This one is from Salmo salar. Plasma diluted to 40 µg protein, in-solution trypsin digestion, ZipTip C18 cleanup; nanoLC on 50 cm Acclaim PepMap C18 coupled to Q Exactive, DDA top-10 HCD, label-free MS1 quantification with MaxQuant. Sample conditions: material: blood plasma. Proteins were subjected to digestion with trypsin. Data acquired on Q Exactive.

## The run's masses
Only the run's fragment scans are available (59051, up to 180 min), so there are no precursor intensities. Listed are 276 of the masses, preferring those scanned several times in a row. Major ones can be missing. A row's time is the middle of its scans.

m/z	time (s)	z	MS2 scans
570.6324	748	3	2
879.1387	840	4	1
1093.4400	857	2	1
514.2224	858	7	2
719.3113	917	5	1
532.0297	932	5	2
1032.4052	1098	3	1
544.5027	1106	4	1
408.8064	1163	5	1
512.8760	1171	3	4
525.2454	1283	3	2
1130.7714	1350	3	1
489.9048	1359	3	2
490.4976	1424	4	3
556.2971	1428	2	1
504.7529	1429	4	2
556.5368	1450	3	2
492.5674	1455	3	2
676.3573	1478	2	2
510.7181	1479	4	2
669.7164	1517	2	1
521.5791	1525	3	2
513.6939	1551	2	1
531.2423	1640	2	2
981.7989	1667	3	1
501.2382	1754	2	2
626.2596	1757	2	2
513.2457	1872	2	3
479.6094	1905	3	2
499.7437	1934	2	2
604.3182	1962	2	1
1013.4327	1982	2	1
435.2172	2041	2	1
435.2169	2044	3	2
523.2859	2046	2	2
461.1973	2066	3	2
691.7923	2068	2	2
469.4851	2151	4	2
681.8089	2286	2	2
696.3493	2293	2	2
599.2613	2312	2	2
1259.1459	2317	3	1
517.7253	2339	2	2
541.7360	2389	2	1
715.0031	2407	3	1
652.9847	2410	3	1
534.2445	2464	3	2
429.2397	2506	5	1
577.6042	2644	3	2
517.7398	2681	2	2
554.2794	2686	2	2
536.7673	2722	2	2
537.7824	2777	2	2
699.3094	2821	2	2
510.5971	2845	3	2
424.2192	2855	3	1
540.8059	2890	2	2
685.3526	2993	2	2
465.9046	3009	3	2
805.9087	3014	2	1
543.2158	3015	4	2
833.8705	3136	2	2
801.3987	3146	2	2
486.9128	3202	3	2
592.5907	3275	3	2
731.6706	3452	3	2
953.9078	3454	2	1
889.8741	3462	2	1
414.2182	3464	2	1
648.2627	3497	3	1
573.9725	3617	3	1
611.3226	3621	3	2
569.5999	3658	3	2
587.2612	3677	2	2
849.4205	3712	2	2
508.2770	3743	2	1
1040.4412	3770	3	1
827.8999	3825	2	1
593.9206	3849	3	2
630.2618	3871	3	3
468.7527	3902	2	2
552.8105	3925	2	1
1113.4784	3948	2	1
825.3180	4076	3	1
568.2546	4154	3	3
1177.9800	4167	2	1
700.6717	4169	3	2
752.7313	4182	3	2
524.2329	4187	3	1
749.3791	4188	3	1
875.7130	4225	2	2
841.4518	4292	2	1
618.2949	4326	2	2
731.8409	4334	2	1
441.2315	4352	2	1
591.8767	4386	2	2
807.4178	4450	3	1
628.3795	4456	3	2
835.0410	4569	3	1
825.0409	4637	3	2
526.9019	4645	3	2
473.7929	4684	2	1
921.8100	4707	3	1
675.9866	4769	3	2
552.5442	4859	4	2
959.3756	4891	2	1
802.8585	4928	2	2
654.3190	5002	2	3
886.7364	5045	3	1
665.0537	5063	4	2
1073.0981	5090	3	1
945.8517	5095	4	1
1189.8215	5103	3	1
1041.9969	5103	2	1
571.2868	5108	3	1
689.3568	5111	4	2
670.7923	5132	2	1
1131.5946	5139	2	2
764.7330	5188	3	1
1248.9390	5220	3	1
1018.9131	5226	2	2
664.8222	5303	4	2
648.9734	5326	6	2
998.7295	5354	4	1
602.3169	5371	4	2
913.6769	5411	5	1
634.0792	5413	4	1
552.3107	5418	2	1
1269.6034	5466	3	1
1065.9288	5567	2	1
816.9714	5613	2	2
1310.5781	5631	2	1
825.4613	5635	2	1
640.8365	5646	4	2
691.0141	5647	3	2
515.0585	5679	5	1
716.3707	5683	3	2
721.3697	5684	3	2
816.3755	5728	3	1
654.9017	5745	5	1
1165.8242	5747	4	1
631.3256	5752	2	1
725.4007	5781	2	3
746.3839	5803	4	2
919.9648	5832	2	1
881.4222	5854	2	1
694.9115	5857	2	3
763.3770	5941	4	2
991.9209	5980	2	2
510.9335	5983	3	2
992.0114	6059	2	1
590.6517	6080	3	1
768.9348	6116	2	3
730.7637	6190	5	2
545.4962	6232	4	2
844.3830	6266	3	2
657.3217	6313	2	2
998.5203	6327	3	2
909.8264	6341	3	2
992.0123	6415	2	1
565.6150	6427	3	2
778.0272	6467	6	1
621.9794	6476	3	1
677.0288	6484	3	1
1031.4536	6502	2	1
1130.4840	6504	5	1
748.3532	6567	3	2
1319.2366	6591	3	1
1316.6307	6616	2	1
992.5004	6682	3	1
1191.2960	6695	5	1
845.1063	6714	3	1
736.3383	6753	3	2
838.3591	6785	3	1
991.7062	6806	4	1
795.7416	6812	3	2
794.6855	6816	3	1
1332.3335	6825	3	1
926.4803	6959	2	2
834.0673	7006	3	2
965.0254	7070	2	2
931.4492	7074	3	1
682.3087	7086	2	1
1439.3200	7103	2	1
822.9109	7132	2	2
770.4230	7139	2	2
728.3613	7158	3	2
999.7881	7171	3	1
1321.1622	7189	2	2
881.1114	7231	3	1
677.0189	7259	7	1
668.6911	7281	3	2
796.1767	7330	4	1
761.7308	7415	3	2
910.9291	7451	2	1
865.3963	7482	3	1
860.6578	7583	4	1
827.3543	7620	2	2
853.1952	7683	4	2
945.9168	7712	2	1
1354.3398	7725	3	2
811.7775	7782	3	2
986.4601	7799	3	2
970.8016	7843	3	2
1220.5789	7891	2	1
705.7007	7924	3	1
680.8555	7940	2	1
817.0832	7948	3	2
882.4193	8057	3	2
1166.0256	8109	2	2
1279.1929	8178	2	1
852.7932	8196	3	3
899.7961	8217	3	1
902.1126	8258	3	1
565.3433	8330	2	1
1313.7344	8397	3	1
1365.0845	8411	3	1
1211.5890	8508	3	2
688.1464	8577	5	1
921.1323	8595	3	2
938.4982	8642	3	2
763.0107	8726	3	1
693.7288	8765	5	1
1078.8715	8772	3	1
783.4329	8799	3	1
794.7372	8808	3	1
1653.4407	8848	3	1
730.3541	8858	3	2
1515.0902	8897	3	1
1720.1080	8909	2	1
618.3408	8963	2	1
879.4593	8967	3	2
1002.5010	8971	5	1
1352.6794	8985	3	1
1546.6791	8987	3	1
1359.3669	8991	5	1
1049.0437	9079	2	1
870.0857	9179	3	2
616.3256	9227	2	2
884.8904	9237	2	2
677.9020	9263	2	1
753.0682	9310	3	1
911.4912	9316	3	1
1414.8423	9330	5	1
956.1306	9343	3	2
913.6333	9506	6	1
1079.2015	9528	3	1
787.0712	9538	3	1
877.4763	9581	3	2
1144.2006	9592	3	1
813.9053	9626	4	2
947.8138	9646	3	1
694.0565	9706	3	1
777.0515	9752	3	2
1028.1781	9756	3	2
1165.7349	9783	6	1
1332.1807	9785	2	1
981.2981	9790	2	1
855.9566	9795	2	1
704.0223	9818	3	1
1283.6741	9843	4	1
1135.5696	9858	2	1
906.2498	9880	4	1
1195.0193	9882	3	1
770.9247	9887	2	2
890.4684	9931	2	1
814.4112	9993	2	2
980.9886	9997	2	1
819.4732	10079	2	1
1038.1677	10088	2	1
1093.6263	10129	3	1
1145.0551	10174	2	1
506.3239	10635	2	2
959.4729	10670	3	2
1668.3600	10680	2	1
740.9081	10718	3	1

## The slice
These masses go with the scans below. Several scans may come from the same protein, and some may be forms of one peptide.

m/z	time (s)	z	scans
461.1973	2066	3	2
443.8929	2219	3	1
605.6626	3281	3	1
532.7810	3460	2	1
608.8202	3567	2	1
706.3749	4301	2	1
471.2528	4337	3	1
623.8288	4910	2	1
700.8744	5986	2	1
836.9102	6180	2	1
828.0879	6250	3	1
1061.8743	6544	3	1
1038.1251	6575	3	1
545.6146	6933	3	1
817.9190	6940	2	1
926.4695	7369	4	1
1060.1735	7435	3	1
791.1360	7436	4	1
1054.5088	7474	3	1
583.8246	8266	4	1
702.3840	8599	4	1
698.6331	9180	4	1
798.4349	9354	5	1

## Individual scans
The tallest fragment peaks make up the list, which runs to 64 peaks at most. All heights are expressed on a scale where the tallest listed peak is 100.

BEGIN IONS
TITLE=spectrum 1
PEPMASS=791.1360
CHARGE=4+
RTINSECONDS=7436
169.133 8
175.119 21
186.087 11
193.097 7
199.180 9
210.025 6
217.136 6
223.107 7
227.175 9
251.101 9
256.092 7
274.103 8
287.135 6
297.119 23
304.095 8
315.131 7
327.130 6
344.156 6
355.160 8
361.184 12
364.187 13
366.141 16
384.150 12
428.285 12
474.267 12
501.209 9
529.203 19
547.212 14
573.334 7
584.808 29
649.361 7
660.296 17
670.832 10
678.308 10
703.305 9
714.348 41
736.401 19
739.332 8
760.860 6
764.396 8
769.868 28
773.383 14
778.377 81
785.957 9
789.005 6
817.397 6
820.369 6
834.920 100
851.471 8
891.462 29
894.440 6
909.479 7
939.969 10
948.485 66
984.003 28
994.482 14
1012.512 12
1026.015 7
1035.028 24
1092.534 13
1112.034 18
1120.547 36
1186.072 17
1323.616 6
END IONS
Proposed peptide: EGQSYLLMGDTANLIQSGDRFEYVLGER, 0.99
From: Complement C3 isoform X1 (LOC106564830, A0A1S3L7F1)
Ion assignments: 175.12 (y1 +R), 361.18 (y3 +GE), 474.27 (y4 +L), 573.33 (y5 +V), 736.40 (y6 +Y), 1012.51 (y8 +FE), 584.81 (y9++ +R), 670.83 (y11++ +GD), 714.35 (y12++ +S), 778.38 (y13++ +Q), 834.92 (y14++ +I), 891.46 (y15++ +L), 948.49 (y16++ +N), 984.00 (y17++ +A), 1120.55 (y20++ +GDT), 1186.07 (y21++ +M), 315.13 (b3 +EGQ), 678.31 (b6 +SYL), 344.16 (y3-NH3), 769.87 (y13-NH3++), 939.97 (y16-NH3++), 1026.02 (y18-NH3++), 1112.03 (y20-NH3++), 297.12 (b3-H2O), 384.15 (b4-H2O), 547.21 (b5-H2O), 660.30 (b6-H2O), 773.38 (b7-H2O), 287.14 (a3), 186.09 (int(GQ)), 199.18 (int(LL-CO)), 223.11 (int(SY-CO)), 227.18 (int(LL)), 251.10 (int(SY)), 256.09 (int(GDT-H2O)), 274.10 (int(GDT)), 304.10 (int(MGD)), 364.19 (int(SYL))

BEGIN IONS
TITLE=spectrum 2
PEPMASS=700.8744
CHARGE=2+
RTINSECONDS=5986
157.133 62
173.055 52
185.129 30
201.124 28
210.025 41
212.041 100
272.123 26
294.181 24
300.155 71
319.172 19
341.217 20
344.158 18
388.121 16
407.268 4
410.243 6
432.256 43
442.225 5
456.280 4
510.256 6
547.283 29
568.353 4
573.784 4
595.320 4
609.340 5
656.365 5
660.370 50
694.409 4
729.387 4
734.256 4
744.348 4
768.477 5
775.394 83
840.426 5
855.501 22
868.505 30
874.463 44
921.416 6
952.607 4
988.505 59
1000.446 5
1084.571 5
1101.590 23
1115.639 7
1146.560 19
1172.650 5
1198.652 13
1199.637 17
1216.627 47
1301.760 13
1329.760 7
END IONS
Proposed peptide: AIDLNVDIDISGR, 0.99
From: Complement C3 isoform X1 (LOC106564830, A0A1S3L7F1)
Ion assignments: 319.17 (y3 +SGR), 432.26 (y4 +I), 547.28 (y5 +D), 660.37 (y6 +I), 775.39 (y7 +D), 874.46 (y8 +V), 988.51 (y9 +N), 1101.59 (y10 +L), 1216.63 (y11 +D), 185.13 (b2 +AI), 300.16 (b3 +D), 1084.57 (y10-NH3), 510.26 (b5-NH3), 157.13 (a2), 201.12 (int(IS))

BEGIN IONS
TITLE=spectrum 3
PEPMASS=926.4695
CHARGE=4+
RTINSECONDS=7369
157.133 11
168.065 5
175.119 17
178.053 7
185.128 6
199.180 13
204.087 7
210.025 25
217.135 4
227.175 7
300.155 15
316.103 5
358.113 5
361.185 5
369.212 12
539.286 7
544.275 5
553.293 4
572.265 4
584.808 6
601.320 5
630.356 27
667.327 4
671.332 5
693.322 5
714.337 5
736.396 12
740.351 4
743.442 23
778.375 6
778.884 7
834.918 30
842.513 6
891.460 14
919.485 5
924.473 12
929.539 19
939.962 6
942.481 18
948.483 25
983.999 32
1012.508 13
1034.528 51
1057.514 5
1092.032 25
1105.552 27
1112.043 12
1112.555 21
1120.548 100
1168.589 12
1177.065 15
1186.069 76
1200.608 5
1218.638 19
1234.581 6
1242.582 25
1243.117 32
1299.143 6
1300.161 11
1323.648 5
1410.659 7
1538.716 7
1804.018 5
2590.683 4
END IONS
Proposed peptide: ALDLKEGQSYLLMGDTANLIQSGDRFEYVLGER via the M+1 peak, 0.99
From: Complement C3 isoform X1 (LOC106564830, A0A1S3L7F1)
Ion assignments: 175.12 (y1 +R), 361.19 (y3 +GE), 736.40 (y6 +YVL), 1012.51 (y8 +FE), 584.81 (y9++ +R), 778.38 (y13++), 834.92 (y14++ +I), 891.46 (y15++ +L), 948.48 (y16++ +N), 984.00 (y17++ +A), 1034.53 (y18++ +T), 1092.03 (y19++ +D), 1120.55 (y20++ +G), 1186.07 (y21++ +M), 1299.14 (y23++ +LL), 185.13 (b2 +AL), 300.16 (b3 +D), 942.48 (b9), 1105.55 (b10 +Y), 1218.64 (b11 +L), 1410.66 (y12-NH3), 1538.72 (y13-NH3), 939.96 (y16-NH3++), 1112.04 (y20-NH3++), 1177.07 (y21-H2O++), 924.47 (b9-H2O), 544.28 (b10-H2O++), 157.13 (a2), 199.18 (int(LL-CO)), 227.18 (int(LL)), 778.88 (y13++ iso1)

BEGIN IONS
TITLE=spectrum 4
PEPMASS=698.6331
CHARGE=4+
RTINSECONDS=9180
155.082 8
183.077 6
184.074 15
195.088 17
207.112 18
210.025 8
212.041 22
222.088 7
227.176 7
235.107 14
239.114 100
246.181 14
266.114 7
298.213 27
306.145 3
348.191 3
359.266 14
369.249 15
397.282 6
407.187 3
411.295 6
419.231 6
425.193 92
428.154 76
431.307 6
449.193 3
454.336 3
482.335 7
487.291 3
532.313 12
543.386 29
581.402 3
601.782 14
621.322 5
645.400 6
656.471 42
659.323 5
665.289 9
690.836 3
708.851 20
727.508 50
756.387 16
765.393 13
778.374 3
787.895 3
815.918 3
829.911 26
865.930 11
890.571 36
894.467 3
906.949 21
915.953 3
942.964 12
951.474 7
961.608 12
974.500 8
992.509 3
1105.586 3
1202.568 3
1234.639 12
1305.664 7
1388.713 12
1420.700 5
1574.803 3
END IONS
Proposed peptide: THWPVSEN(deam)HLLTLEATAYALLALVK, 0.90
From: Complement C3 isoform X1 (LOC106564830, A0A1S3L7F1)
Ion assignments: 246.18 (y2 +VK), 359.27 (y3 +L), 543.39 (y5 +LA), 656.47 (y6 +L), 727.51 (y7 +A), 890.57 (y8 +Y), 961.61 (y9 +A), 239.11 (b2 +TH), 425.19 (b3 +W), 1202.57 (b10), 601.78 (b10++), 708.85 (b12++ +LT), 765.39 (b13++ +L), 829.91 (b14++ +E), 915.95 (b16++ +AT), 951.47 (b17++ +A), 407.19 (b3-H2O), 756.39 (b13-H2O++), 906.95 (b16-H2O++), 942.96 (b17-NH3++), 207.11 (int(AY-CO)), 227.18 (int(LL)), 235.11 (int(AY)), 298.21 (int(ALL)), 306.15 (int(AYA)), 348.19 (int(YAL)), 369.25 (int(ALLA)), 397.28 (int(LALV)), 411.30 (int(LLAL)), 419.23 (int(AYAL)), 665.29 (int(PVSEN(deam)H))

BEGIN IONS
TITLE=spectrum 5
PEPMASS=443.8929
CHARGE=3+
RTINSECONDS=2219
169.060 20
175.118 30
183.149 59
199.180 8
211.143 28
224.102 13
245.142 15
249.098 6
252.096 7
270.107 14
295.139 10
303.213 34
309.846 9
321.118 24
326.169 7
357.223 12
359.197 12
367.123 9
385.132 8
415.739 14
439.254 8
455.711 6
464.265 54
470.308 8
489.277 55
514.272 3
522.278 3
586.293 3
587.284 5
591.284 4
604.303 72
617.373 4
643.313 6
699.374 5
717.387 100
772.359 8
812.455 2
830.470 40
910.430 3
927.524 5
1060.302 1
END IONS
Proposed peptide: EGTDPLLDGEKR, 0.99
From: Complement C3 isoform X1 (LOC106564830, A0A1S3L7F1)
Ion assignments: 175.12 (y1 +R), 303.21 (y2 +K), 489.28 (y4 +GE), 245.14 (y4++), 604.30 (y5 +D), 717.39 (y6 +L), 359.20 (y6++), 830.47 (y7 +L), 415.74 (y7++), 927.52 (y8 +P), 464.27 (y8++), 586.29 (y5-H2O), 699.37 (y6-H2O), 812.46 (y7-H2O), 169.06 (b2-H2O), 270.11 (b3-H2O), 385.13 (b4-H2O), 183.15 (int(PL-CO)), 211.14 (int(PL)), 326.17 (int(DPL)), 439.25 (int(DPLL))
Looks chimeric with: RVTLFLEHEETTHR/4 at m/z 442.73, with 357.22 (b3), 470.31 (b4), 514.27 (y4), 617.37 (b5), 643.31 (y5), 772.36 (y6)

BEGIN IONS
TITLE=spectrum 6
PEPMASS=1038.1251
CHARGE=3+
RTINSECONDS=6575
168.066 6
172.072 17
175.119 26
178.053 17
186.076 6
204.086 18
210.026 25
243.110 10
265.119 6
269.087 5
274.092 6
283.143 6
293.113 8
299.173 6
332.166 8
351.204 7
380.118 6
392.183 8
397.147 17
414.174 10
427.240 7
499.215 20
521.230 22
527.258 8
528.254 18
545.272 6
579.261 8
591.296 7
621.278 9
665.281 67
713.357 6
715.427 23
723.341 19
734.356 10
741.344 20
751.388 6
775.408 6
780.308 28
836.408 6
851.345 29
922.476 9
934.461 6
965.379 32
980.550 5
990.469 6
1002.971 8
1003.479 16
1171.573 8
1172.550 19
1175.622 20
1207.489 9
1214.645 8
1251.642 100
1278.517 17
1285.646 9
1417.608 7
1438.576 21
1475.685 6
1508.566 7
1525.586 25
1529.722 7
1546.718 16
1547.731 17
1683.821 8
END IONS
Proposed peptide: MGTSMLLPTAGGDLEISC(cam)ANQNADGSC(cam)WR, 0.90
From: Lipocalin (LOC106590529, A0A1S3QB59)
Ion assignments: 175.12 (y1 +R), 521.23 (y3 +C(cam)W), 665.28 (y5 +GS), 780.31 (y6 +D), 851.35 (y7 +A), 965.38 (y8 +N), 1207.49 (y10 +NQ), 1278.52 (y11 +A), 1525.59 (y13 +SC(cam)), 621.28 (b6), 734.36 (b7 +L), 1508.57 (y13-NH3), 332.17 (int(SML)), 499.22 (int(PTAGGD))

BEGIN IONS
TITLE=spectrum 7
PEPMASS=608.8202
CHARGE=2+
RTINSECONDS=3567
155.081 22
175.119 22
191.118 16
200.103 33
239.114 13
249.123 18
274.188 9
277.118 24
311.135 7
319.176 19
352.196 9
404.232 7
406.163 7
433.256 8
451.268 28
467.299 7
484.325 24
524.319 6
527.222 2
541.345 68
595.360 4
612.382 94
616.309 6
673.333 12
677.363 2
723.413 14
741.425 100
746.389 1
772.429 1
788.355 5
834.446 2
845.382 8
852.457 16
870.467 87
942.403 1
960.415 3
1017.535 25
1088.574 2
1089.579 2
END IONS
Proposed peptide: AGAFEEAGPIVR, 0.99
From: Complement C3 isoform X1 (LOC106564830, A0A1S3L7F1)
Ion assignments: 175.12 (y1 +R), 274.19 (y2 +V), 484.33 (y4 +PI), 541.35 (y5 +G), 612.38 (y6 +A), 741.43 (y7 +E), 870.47 (y8 +E), 1017.54 (y9 +F), 1088.57 (y10 +A), 200.10 (b3 +AGA), 467.30 (y4-NH3), 524.32 (y5-NH3), 595.36 (y6-NH3), 723.41 (y7-H2O), 852.46 (y8-H2O), 155.08 (int(GP)), 249.12 (int(FE-CO)), 277.12 (int(FE)), 406.16 (int(FEE)), 1089.58 (y10 iso1)

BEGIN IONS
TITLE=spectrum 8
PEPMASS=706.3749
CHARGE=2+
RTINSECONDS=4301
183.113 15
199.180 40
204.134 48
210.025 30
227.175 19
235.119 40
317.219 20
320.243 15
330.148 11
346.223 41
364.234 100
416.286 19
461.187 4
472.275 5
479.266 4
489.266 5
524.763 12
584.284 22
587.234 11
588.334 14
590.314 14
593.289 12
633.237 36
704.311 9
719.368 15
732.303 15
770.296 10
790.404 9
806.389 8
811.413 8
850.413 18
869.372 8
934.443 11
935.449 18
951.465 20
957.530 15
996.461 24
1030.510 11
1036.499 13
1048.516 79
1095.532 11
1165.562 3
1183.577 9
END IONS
Proposed peptide: LLHPTMMGDVLGK, 0.99
From: Complement C3 isoform X1 (LOC106564830, A0A1S3L7F1)
Ion assignments: 204.13 (y2 +GK), 317.22 (y3 +L), 416.29 (y4 +V), 588.33 (y6 +GD), 719.37 (y7 +M), 850.41 (y8 +M), 951.47 (y9 +T), 1048.52 (y10 +P), 524.76 (y10++), 593.29 (y11++ +H), 227.18 (b2 +LL), 364.23 (b3 +H), 996.46 (b9), 1095.53 (b10 +V), 934.44 (y9-NH3), 1030.51 (y10-H2O), 584.28 (y11-H2O++), 346.22 (b3-H2O), 199.18 (a2), 235.12 (int(HP)), 330.15 (int(PTM)), 461.19 (int(PTMM)), 633.24 (int(PTMMGD))

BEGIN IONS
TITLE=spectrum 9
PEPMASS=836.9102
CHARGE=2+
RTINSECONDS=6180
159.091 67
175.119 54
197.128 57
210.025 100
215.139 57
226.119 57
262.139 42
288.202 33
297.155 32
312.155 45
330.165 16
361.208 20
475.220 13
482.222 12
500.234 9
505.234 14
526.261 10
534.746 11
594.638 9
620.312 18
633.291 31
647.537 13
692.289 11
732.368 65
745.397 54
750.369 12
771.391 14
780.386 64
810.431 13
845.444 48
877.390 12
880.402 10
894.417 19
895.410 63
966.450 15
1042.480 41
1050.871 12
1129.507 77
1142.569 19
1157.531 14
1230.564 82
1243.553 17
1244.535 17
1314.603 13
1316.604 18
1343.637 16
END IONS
Proposed peptide: VTELTSFDSEFELR, 0.99
From: Vitamin K-dependent protein S isoform X1 (LOC106612582, A0A1S3SYC9)
Ion assignments: 175.12 (y1 +R), 288.20 (y2 +L), 780.39 (y6), 895.41 (y7 +D), 1042.48 (y8 +F), 1129.51 (y9 +S), 1230.56 (y10 +T), 1343.64 (y11 +L), 330.17 (b3 +VTE), 312.16 (b3-H2O)

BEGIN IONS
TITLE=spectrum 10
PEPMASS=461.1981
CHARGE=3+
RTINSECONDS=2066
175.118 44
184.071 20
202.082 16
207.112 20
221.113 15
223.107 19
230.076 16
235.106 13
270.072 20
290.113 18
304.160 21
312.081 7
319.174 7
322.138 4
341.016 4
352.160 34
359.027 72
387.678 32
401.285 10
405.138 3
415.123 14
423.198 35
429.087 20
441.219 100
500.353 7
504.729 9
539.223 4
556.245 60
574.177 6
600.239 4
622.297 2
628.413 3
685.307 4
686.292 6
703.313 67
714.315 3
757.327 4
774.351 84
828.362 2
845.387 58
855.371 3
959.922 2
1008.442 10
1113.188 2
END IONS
Proposed peptide: NDGSYAAFDHER, 0.99
From: Complement C3 isoform X1 (LOC106564830, A0A1S3L7F1)
Ion assignments: 175.12 (y1 +R), 304.16 (y2 +E), 441.22 (y3 +H), 221.11 (y3++), 556.25 (y4 +D), 703.31 (y5 +F), 352.16 (y5++), 774.35 (y6 +A), 387.68 (y6++), 845.39 (y7 +A), 423.20 (y7++), 1008.44 (y8 +Y), 504.73 (y8++), 230.08 (b2 +ND), 539.22 (y4-NH3), 685.31 (y5-H2O), 686.29 (y5-NH3), 757.33 (y6-NH3), 828.36 (y7-NH3), 270.07 (b3-NH3), 202.08 (a2), 207.11 (int(YA-CO)), 235.11 (int(YA)), 322.14 (int(SYA))

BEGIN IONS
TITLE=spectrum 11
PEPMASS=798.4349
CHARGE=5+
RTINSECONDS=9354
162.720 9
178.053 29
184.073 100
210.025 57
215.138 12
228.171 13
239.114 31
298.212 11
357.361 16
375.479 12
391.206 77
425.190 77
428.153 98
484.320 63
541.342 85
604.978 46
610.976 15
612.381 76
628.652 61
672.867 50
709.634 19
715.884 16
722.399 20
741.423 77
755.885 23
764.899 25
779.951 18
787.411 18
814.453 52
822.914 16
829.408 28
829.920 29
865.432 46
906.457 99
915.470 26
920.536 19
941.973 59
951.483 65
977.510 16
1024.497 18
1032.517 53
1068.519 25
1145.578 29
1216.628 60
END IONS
Compared with scan 7, this peptide measures about 2771.51 Da heavier. Shared peaks include scan 7's y4, y5, y6 and y7.
Proposed peptide: THWPVSENHLLTLEATAYALLALVKAGAFEEAGPIVR, 0.90
From: Complement C3 isoform X1 (LOC106564830, A0A1S3L7F1)
Ion assignments: 484.32 (y4), 541.34 (y5 +G), 612.38 (y6 +A), 741.42 (y7 +E), 1145.58 (y11), 1216.63 (y12 +A), 672.87 (y13++ +K), 722.40 (y14++ +V), 814.45 (y16++ +AL), 239.11 (b2 +TH), 425.19 (b3 +W), 764.90 (b13++), 829.41 (b14++ +E), 915.47 (b16++ +AT), 1032.52 (b18++ +AY), 755.89 (b13-H2O++), 906.46 (b16-H2O++), 941.97 (b17-H2O++), 215.14 (int(LT)), 228.17 (int(VK)), 298.21 (int(ALL))

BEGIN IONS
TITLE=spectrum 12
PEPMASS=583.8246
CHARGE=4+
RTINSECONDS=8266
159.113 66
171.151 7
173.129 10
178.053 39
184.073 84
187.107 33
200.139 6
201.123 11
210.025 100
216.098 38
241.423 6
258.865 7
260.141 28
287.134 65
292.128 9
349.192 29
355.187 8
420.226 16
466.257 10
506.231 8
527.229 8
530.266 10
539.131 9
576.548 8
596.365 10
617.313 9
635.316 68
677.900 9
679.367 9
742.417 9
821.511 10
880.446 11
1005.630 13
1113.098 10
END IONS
Proposed peptide: no reliable match

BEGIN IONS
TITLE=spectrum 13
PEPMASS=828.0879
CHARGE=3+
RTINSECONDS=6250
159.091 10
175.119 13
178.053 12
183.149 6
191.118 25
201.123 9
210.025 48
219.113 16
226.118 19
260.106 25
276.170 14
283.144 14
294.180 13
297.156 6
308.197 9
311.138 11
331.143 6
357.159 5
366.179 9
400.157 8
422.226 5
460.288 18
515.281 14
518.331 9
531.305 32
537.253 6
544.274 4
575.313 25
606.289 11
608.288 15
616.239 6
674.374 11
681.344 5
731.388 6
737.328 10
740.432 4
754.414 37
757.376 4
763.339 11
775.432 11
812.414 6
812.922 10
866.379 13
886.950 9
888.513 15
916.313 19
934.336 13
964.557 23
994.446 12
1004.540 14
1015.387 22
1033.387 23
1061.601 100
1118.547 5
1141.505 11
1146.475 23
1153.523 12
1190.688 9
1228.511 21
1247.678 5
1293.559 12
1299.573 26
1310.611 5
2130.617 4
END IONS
Proposed peptide: FDHDTC(cam)GTVLFKPPLPISYFK, 0.99
From: Phospholipase A2 inhibitor 31 kDa subunit (LOC106575194, A0A1S3MUZ7)
Ion assignments: 294.18 (y2 +FK), 544.27 (y4 +SY), 754.41 (y6 +PI), 964.56 (y8 +PL), 1061.60 (y9 +P), 531.31 (y9++), 400.16 (b3 +FDH), 616.24 (b5 +DT), 934.34 (b8 +C(cam)GT), 1033.39 (b9 +V), 1146.48 (b10 +L), 1293.56 (b11 +F), 276.17 (y2-H2O), 916.31 (b8-H2O), 1015.39 (b9-H2O), 308.20 (int(PPL)), 518.33 (int(PPLPI))
Looks chimeric with: MPQASFQEMGGMVDK/2 at m/z 828.37, with 357.16 (b3), 606.29 (y6), 737.33 (y7), 866.38 (y8), 1141.51 (y10), 1299.57 (y12)

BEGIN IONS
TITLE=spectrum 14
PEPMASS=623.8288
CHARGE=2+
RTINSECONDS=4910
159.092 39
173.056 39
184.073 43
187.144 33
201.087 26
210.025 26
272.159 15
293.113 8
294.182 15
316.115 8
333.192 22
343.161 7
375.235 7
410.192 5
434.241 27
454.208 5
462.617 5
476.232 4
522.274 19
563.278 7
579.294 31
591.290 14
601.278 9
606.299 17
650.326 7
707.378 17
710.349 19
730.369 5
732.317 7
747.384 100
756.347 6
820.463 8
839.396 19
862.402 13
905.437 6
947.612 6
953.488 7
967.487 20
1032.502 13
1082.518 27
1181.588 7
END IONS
Proposed peptide: ITGLDPAGPMFK, 0.99
From: Phospholipase A1 member A (LOC106582073, A0ABM3DP81)
Ion assignments: 294.18 (y2 +FK), 522.27 (y4 +PM), 579.29 (y5 +G), 650.33 (y6 +A), 747.38 (y7 +P), 862.40 (y8 +D), 1032.50 (y10 +GL), 272.16 (b3 +ITG), 953.49 (b10), 730.37 (y7-NH3), 707.38 (b8-H2O), 1082.52 (b11-H2O), 187.14 (a2), 454.21 (int(PAGPM)), 601.28 (int(PAGPMF))

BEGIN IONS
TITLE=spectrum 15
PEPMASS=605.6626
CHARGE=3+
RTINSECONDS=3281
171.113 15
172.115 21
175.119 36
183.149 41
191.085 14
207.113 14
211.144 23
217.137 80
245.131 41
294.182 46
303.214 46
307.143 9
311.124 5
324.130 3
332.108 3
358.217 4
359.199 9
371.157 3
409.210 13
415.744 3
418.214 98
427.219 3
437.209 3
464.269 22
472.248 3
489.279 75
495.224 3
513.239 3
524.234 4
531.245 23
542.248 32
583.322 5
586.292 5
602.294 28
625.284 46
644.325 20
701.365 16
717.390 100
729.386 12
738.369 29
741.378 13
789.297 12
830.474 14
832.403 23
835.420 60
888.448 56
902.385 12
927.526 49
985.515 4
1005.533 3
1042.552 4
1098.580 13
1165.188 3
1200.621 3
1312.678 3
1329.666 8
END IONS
Against scan 5, the neutral mass is about 485.31 Da heavier. The peaks in common include scan 5's y2, y4, y6, y6++, y7, y7++, y8 and y8++.
Proposed peptide: MIIKEGTDPLLDGEKR, 0.99
From: Complement C3 isoform X1 (LOC106564830, A0A1S3L7F1)
Ion assignments: 175.12 (y1 +R), 303.21 (y2 +K), 489.28 (y4 +GE), 717.39 (y6 +LD), 359.20 (y6++), 830.47 (y7 +L), 415.74 (y7++), 927.53 (y8 +P), 464.27 (y8++), 1042.55 (y9 +D), 1200.62 (y11 +GT), 1329.67 (y12 +E), 729.39 (y13++ +K), 245.13 (b2 +MI), 358.22 (b3 +I), 888.45 (b8), 1098.58 (b10 +PL), 472.25 (y4-NH3), 586.29 (y5-H2O), 217.14 (a2), 183.15 (int(PL-CO)), 211.14 (int(PL)), 371.16 (int(GTDP)), 427.22 (int(TDPL))

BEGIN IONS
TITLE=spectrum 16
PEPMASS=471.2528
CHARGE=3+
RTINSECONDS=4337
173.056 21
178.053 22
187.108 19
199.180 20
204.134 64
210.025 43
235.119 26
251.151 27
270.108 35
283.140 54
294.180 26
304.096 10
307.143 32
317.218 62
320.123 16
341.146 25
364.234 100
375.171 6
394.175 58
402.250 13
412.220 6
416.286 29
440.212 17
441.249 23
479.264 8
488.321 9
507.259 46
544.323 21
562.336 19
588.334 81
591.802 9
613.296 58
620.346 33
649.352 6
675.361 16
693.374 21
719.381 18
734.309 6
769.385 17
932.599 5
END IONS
The same neutral mass as scan 8, in a different charge state. Recurring here: that scan's b3, y2, y3, y4, y6 and y7.
Proposed peptide: LLHPTMMGDVLGK, 0.99
From: Complement C3 isoform X1 (LOC106564830, A0A1S3L7F1)
Ion assignments: 204.13 (y2 +GK), 317.22 (y3 +L), 416.29 (y4 +V), 588.33 (y6 +GD), 719.38 (y7 +M), 364.23 (b3 +LLH), 562.34 (b5 +PT), 693.37 (b6 +M), 187.11 (y2-NH3), 544.32 (b5-H2O), 675.36 (b6-H2O), 199.18 (a2), 173.06 (int(GD)), 235.12 (int(HP)), 251.15 (int(LH)), 304.10 (int(MGD))

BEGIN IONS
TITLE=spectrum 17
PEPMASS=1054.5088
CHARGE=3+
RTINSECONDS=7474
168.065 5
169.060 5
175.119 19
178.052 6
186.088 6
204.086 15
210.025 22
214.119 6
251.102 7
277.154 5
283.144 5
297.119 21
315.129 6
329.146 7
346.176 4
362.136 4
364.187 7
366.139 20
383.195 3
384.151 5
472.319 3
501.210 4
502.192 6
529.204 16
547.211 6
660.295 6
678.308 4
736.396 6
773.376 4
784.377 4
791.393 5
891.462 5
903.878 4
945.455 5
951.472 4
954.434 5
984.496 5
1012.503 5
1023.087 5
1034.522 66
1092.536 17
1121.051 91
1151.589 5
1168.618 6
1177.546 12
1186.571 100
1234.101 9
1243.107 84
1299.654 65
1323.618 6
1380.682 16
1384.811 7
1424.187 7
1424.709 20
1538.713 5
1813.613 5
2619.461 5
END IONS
The same neutral mass as scan 1, at another charge. Recurring here: scan 1's b3, b6, y1, y6, y8 and y15++.
Proposed peptide: EGQSYLLMGDTANLIQSGDRFEYVLGER, 0.90
From: Complement C3 isoform X1 (LOC106564830, A0A1S3L7F1)
Ion assignments: 175.12 (y1 +R), 736.40 (y6), 1012.50 (y8 +FE), 1168.62 (y9 +R), 891.46 (y15++), 1034.52 (y18++ +TAN), 1380.68 (y24++), 1424.19 (y25++ +S), 315.13 (b3 +EGQ), 678.31 (b6 +SYL), 791.39 (b7 +L), 1151.59 (y9-NH3), 1323.62 (y11-NH3), 1538.71 (y13-NH3), 1177.55 (y21-NH3++), 1234.10 (y22-NH3++), 169.06 (b2-H2O), 297.12 (b3-H2O), 384.15 (b4-H2O), 547.21 (b5-H2O), 660.30 (b6-H2O), 773.38 (b7-H2O), 346.18 (int(SYL-H2O)), 364.19 (int(SYL))

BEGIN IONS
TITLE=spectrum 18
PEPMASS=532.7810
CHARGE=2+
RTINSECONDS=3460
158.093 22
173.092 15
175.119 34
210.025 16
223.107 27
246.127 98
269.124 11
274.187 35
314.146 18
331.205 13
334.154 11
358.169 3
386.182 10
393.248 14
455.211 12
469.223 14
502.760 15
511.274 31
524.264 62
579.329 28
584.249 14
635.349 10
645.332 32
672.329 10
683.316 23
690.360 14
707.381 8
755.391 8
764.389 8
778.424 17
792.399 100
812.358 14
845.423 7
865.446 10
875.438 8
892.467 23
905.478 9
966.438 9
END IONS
Proposed peptide: ATNAQWFVK, 0.99
From: Lipocalin (LOC106590529, A0A1S3QB59)
Ion assignments: 393.25 (y3 +FVK), 579.33 (y4 +W), 707.38 (y5 +Q), 778.42 (y6 +A), 892.47 (y7 +N), 173.09 (b2 +AT), 358.17 (b4 +NA), 690.36 (y5-NH3), 875.44 (y7-NH3), 269.12 (b3-H2O), 524.26 (precursor-NH3++), 314.15 (int(NAQ)), 386.18 (int(AQW))

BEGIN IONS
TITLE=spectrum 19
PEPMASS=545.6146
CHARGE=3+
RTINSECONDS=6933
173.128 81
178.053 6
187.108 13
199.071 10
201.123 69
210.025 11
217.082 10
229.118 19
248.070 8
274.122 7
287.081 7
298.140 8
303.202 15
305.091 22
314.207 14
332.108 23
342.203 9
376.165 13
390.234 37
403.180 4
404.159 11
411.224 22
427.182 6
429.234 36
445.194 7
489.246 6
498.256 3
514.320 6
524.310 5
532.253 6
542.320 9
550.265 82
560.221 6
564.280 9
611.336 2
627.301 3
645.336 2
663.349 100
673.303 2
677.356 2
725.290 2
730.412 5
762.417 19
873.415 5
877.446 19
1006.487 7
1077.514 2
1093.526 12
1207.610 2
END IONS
Proposed peptide: SLIDISEDVLC(cam)SGVK, 0.99
From: Complement C3 isoform X1 (LOC106564830, A0A1S3L7F1)
Ion assignments: 303.20 (y3 +GVK), 390.23 (y4 +S), 550.27 (y5 +C(cam)), 663.35 (y6 +L), 762.42 (y7 +V), 877.45 (y8 +D), 1006.49 (y9 +E), 1093.53 (y10 +S), 201.12 (b2 +SL), 314.21 (b3 +I), 429.23 (b4 +D), 542.32 (b5 +I), 873.42 (b8 +SED), 187.11 (y4-NH3++), 532.25 (y5-H2O), 645.34 (y6-H2O), 411.22 (b4-H2O), 524.31 (b5-H2O), 611.34 (b6-H2O), 173.13 (a2), 514.32 (a5), 199.07 (int(SE-H2O)), 217.08 (int(SE)), 229.12 (int(ID)), 248.07 (int(C(cam)S)), 274.12 (int(LC(cam))), 287.08 (int(C(cam)SG-H2O)), 305.09 (int(C(cam)SG)), 332.11 (int(SED)), 342.20 (int(LID)), 404.16 (int(C(cam)SGV)), 445.19 (int(DISE))

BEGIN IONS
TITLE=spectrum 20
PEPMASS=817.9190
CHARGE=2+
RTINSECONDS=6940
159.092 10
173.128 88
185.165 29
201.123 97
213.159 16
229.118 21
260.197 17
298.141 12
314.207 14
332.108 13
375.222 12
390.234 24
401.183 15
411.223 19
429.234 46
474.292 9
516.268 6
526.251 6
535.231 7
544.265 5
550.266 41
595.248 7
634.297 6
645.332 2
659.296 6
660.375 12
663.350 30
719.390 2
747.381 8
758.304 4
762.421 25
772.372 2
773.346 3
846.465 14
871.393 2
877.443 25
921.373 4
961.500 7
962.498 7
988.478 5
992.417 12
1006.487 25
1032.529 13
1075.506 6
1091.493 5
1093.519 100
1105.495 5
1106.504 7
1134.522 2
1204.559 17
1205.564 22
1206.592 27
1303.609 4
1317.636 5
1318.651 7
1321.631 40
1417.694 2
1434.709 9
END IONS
Same neutral mass as scan 19, in a different charge state and at about the same time. The peaks in common include that scan's b4, y4, y5, y6, y7, y8, y9 and y10.
Proposed peptide: SLIDISEDVLC(cam)SGVK, 0.99
From: Complement C3 isoform X1 (LOC106564830, A0A1S3L7F1)
Ion assignments: 390.23 (y4), 550.27 (y5 +C(cam)), 663.35 (y6 +L), 762.42 (y7 +V), 877.44 (y8 +D), 1006.49 (y9 +E), 1093.52 (y10 +S), 1206.59 (y11 +I), 1321.63 (y12 +D), 1434.71 (y13 +I), 201.12 (b2 +SL), 314.21 (b3 +I), 429.23 (b4 +D), 645.33 (y6-H2O), 988.48 (y9-H2O), 1075.51 (y10-H2O), 1303.61 (y12-H2O), 1417.69 (y13-NH3), 411.22 (b4-H2O), 173.13 (a2), 185.17 (int(VL-CO)), 213.16 (int(VL)), 229.12 (int(ID)), 332.11 (int(SED))

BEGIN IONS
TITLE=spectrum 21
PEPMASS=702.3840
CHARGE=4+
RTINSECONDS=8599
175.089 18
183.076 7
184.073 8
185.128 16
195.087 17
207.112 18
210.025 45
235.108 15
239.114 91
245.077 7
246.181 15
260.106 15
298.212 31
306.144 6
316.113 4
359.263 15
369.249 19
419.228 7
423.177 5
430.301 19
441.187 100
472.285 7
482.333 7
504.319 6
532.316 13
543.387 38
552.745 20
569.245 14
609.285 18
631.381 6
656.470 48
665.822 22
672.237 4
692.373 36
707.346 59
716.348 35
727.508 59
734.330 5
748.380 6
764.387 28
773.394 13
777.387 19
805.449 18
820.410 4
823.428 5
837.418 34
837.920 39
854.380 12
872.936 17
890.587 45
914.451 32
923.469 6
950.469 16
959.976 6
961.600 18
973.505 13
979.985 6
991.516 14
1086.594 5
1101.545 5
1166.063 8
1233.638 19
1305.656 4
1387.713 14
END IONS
Relative to scan 4, the neutral mass is about 15.00 Da heavier. The peaks in common include scan 4's b2, y2, y3, y5, y6, y7 and y9. Shifted by that mass, divided by the ion's charge: scan 4's b10++ to 609.29, b12++ to 716.35, b14++ to 837.42.
Proposed peptide: THW(ox)PVSENHLLTLEATAYALLALVK, 0.90
From: Complement C3 isoform X1 (LOC106564830, A0A1S3L7F1)
Ion assignments: 246.18 (y2 +VK), 359.26 (y3 +L), 430.30 (y4 +A), 543.39 (y5 +L), 656.47 (y6 +L), 727.51 (y7 +A), 961.60 (y9 +AY), 239.11 (b2 +TH), 441.19 (b3 +W(ox)), 552.75 (b9++), 609.29 (b10++ +L), 716.35 (b12++ +LT), 837.42 (b14++ +LE), 872.94 (b15++ +A), 423.18 (b3-H2O), 707.35 (b12-H2O++), 764.39 (b13-NH3++), 914.45 (b16-H2O++), 950.47 (b17-NH3++), 185.13 (int(AL)), 207.11 (int(AY-CO)), 235.11 (int(AY)), 298.21 (int(ALL)), 306.14 (int(AYA)), 369.25 (int(ALLA)), 419.23 (int(AYAL)), 837.92 (b14++ iso1)

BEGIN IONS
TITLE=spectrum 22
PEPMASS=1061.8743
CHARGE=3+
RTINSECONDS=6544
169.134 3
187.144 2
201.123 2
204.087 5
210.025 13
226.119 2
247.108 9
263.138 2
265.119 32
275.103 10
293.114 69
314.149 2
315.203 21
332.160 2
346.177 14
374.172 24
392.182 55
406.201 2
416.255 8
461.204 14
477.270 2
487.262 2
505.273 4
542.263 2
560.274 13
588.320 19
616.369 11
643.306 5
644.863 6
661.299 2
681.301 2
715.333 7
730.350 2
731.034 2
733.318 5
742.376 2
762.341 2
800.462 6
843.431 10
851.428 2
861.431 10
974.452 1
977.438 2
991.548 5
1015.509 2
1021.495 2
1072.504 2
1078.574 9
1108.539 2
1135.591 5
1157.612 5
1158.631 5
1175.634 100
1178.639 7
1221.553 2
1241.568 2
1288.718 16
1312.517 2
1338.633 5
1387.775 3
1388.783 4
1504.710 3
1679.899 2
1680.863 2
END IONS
Proposed peptide: no peptide assigned

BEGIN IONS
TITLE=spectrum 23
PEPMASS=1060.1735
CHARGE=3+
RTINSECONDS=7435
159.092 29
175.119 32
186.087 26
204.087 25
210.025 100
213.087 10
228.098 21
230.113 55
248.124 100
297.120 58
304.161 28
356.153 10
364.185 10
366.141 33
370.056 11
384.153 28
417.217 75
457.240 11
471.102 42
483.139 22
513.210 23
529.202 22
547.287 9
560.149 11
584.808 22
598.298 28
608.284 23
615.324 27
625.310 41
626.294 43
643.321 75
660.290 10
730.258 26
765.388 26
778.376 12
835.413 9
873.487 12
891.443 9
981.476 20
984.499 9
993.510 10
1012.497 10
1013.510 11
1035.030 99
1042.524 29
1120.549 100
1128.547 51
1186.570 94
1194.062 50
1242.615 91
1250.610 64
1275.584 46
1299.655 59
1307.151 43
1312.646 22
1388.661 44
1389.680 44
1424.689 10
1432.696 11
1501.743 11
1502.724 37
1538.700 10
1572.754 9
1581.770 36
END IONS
Proposed peptide: EGQSYLLM(ox)GDTANLIQSGDRFEYVLGER via the M+1 peak, 0.90
From: Complement C3 isoform X1 (LOC106564830, A0A1S3L7F1)
Ion assignments: 175.12 (y1 +R), 304.16 (y2 +E), 584.81 (y9++), 778.38 (y13++), 1120.55 (y20++), 1194.06 (y21++ +M(ox)), 1250.61 (y22++ +L), 1307.15 (y23++ +L), 457.24 (y4-NH3), 297.12 (b3-H2O), 384.15 (b4-H2O), 364.19 (int(SYL))

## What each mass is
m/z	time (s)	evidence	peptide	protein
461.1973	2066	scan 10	NDGSYAAFDHER	Complement C3 isoform X1 (A0A1S3L7F1)
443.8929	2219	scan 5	EGTDPLLDGEKR	Complement C3 isoform X1 (A0A1S3L7F1)
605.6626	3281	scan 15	MIIKEGTDPLLDGEKR	Complement C3 isoform X1 (A0A1S3L7F1)
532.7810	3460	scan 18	ATNAQWFVK	Lipocalin (A0A1S3QB59)
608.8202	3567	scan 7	AGAFEEAGPIVR	Complement C3 isoform X1 (A0A1S3L7F1)
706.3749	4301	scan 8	LLHPTMMGDVLGK	Complement C3 isoform X1 (A0A1S3L7F1)
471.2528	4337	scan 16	LLHPTMMGDVLGK	Complement C3 isoform X1 (A0A1S3L7F1)
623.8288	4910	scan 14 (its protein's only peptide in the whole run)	ITGLDPAGPMFK	Phospholipase A1 member A (A0ABM3DP81) (rests on one peptide)
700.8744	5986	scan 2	AIDLNVDIDISGR	Complement C3 isoform X1 (A0A1S3L7F1)
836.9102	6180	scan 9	VTELTSFDSEFELR	Vitamin K-dependent protein S isoform X1 (A0A1S3SYC9)
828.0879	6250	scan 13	FDHDTC(cam)GTVLFKPPLPISYFK	Phospholipase A2 inhibitor 31 kDa subunit (A0A1S3MUZ7)
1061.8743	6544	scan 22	unassigned	-
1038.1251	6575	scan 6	MGTSMLLPTAGGDLEISC(cam)ANQNADGSC(cam)WR	Lipocalin (A0A1S3QB59)
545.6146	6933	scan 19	SLIDISEDVLC(cam)SGVK	Complement C3 isoform X1 (A0A1S3L7F1)
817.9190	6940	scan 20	SLIDISEDVLC(cam)SGVK	Complement C3 isoform X1 (A0A1S3L7F1)
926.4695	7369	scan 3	ALDLKEGQSYLLMGDTANLIQSGDRFEYVLGER via the M+1 peak	Complement C3 isoform X1 (A0A1S3L7F1)
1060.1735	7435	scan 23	EGQSYLLM(ox)GDTANLIQSGDRFEYVLGER via the M+1 peak	Complement C3 isoform X1 (A0A1S3L7F1)
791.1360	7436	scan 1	EGQSYLLMGDTANLIQSGDRFEYVLGER	Complement C3 isoform X1 (A0A1S3L7F1)
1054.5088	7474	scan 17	EGQSYLLMGDTANLIQSGDRFEYVLGER	Complement C3 isoform X1 (A0A1S3L7F1)
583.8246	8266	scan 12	unassigned	-
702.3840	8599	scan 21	THW(ox)PVSENHLLTLEATAYALLALVK	Complement C3 isoform X1 (A0A1S3L7F1)
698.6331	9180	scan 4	THWPVSEN(deam)HLLTLEATAYALLALVK	Complement C3 isoform X1 (A0A1S3L7F1)
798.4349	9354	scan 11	THWPVSENHLLTLEATAYALLALVKAGAFEEAGPIVR	Complement C3 isoform X1 (A0A1S3L7F1)

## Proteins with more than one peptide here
- Scans 1, 2, 3, 4, 5, 7, 8, 10, 11, 15, 16, 17, 19, 20, 21 and 23: 11 peptides of Complement C3 isoform X1 (LOC106564830, A0A1S3L7F1). These scans cover residues 1052-1063, 1081-1095, 1114-1126, 1207-1243, 1280-1292, 1555-1570 and 1581-1613 of its 1652 residues.
- Scans 6 and 18: 2 peptides of Lipocalin (LOC106590529, A0A1S3QB59). These scans cover residues 41-49 and 56-84 of its 181 residues.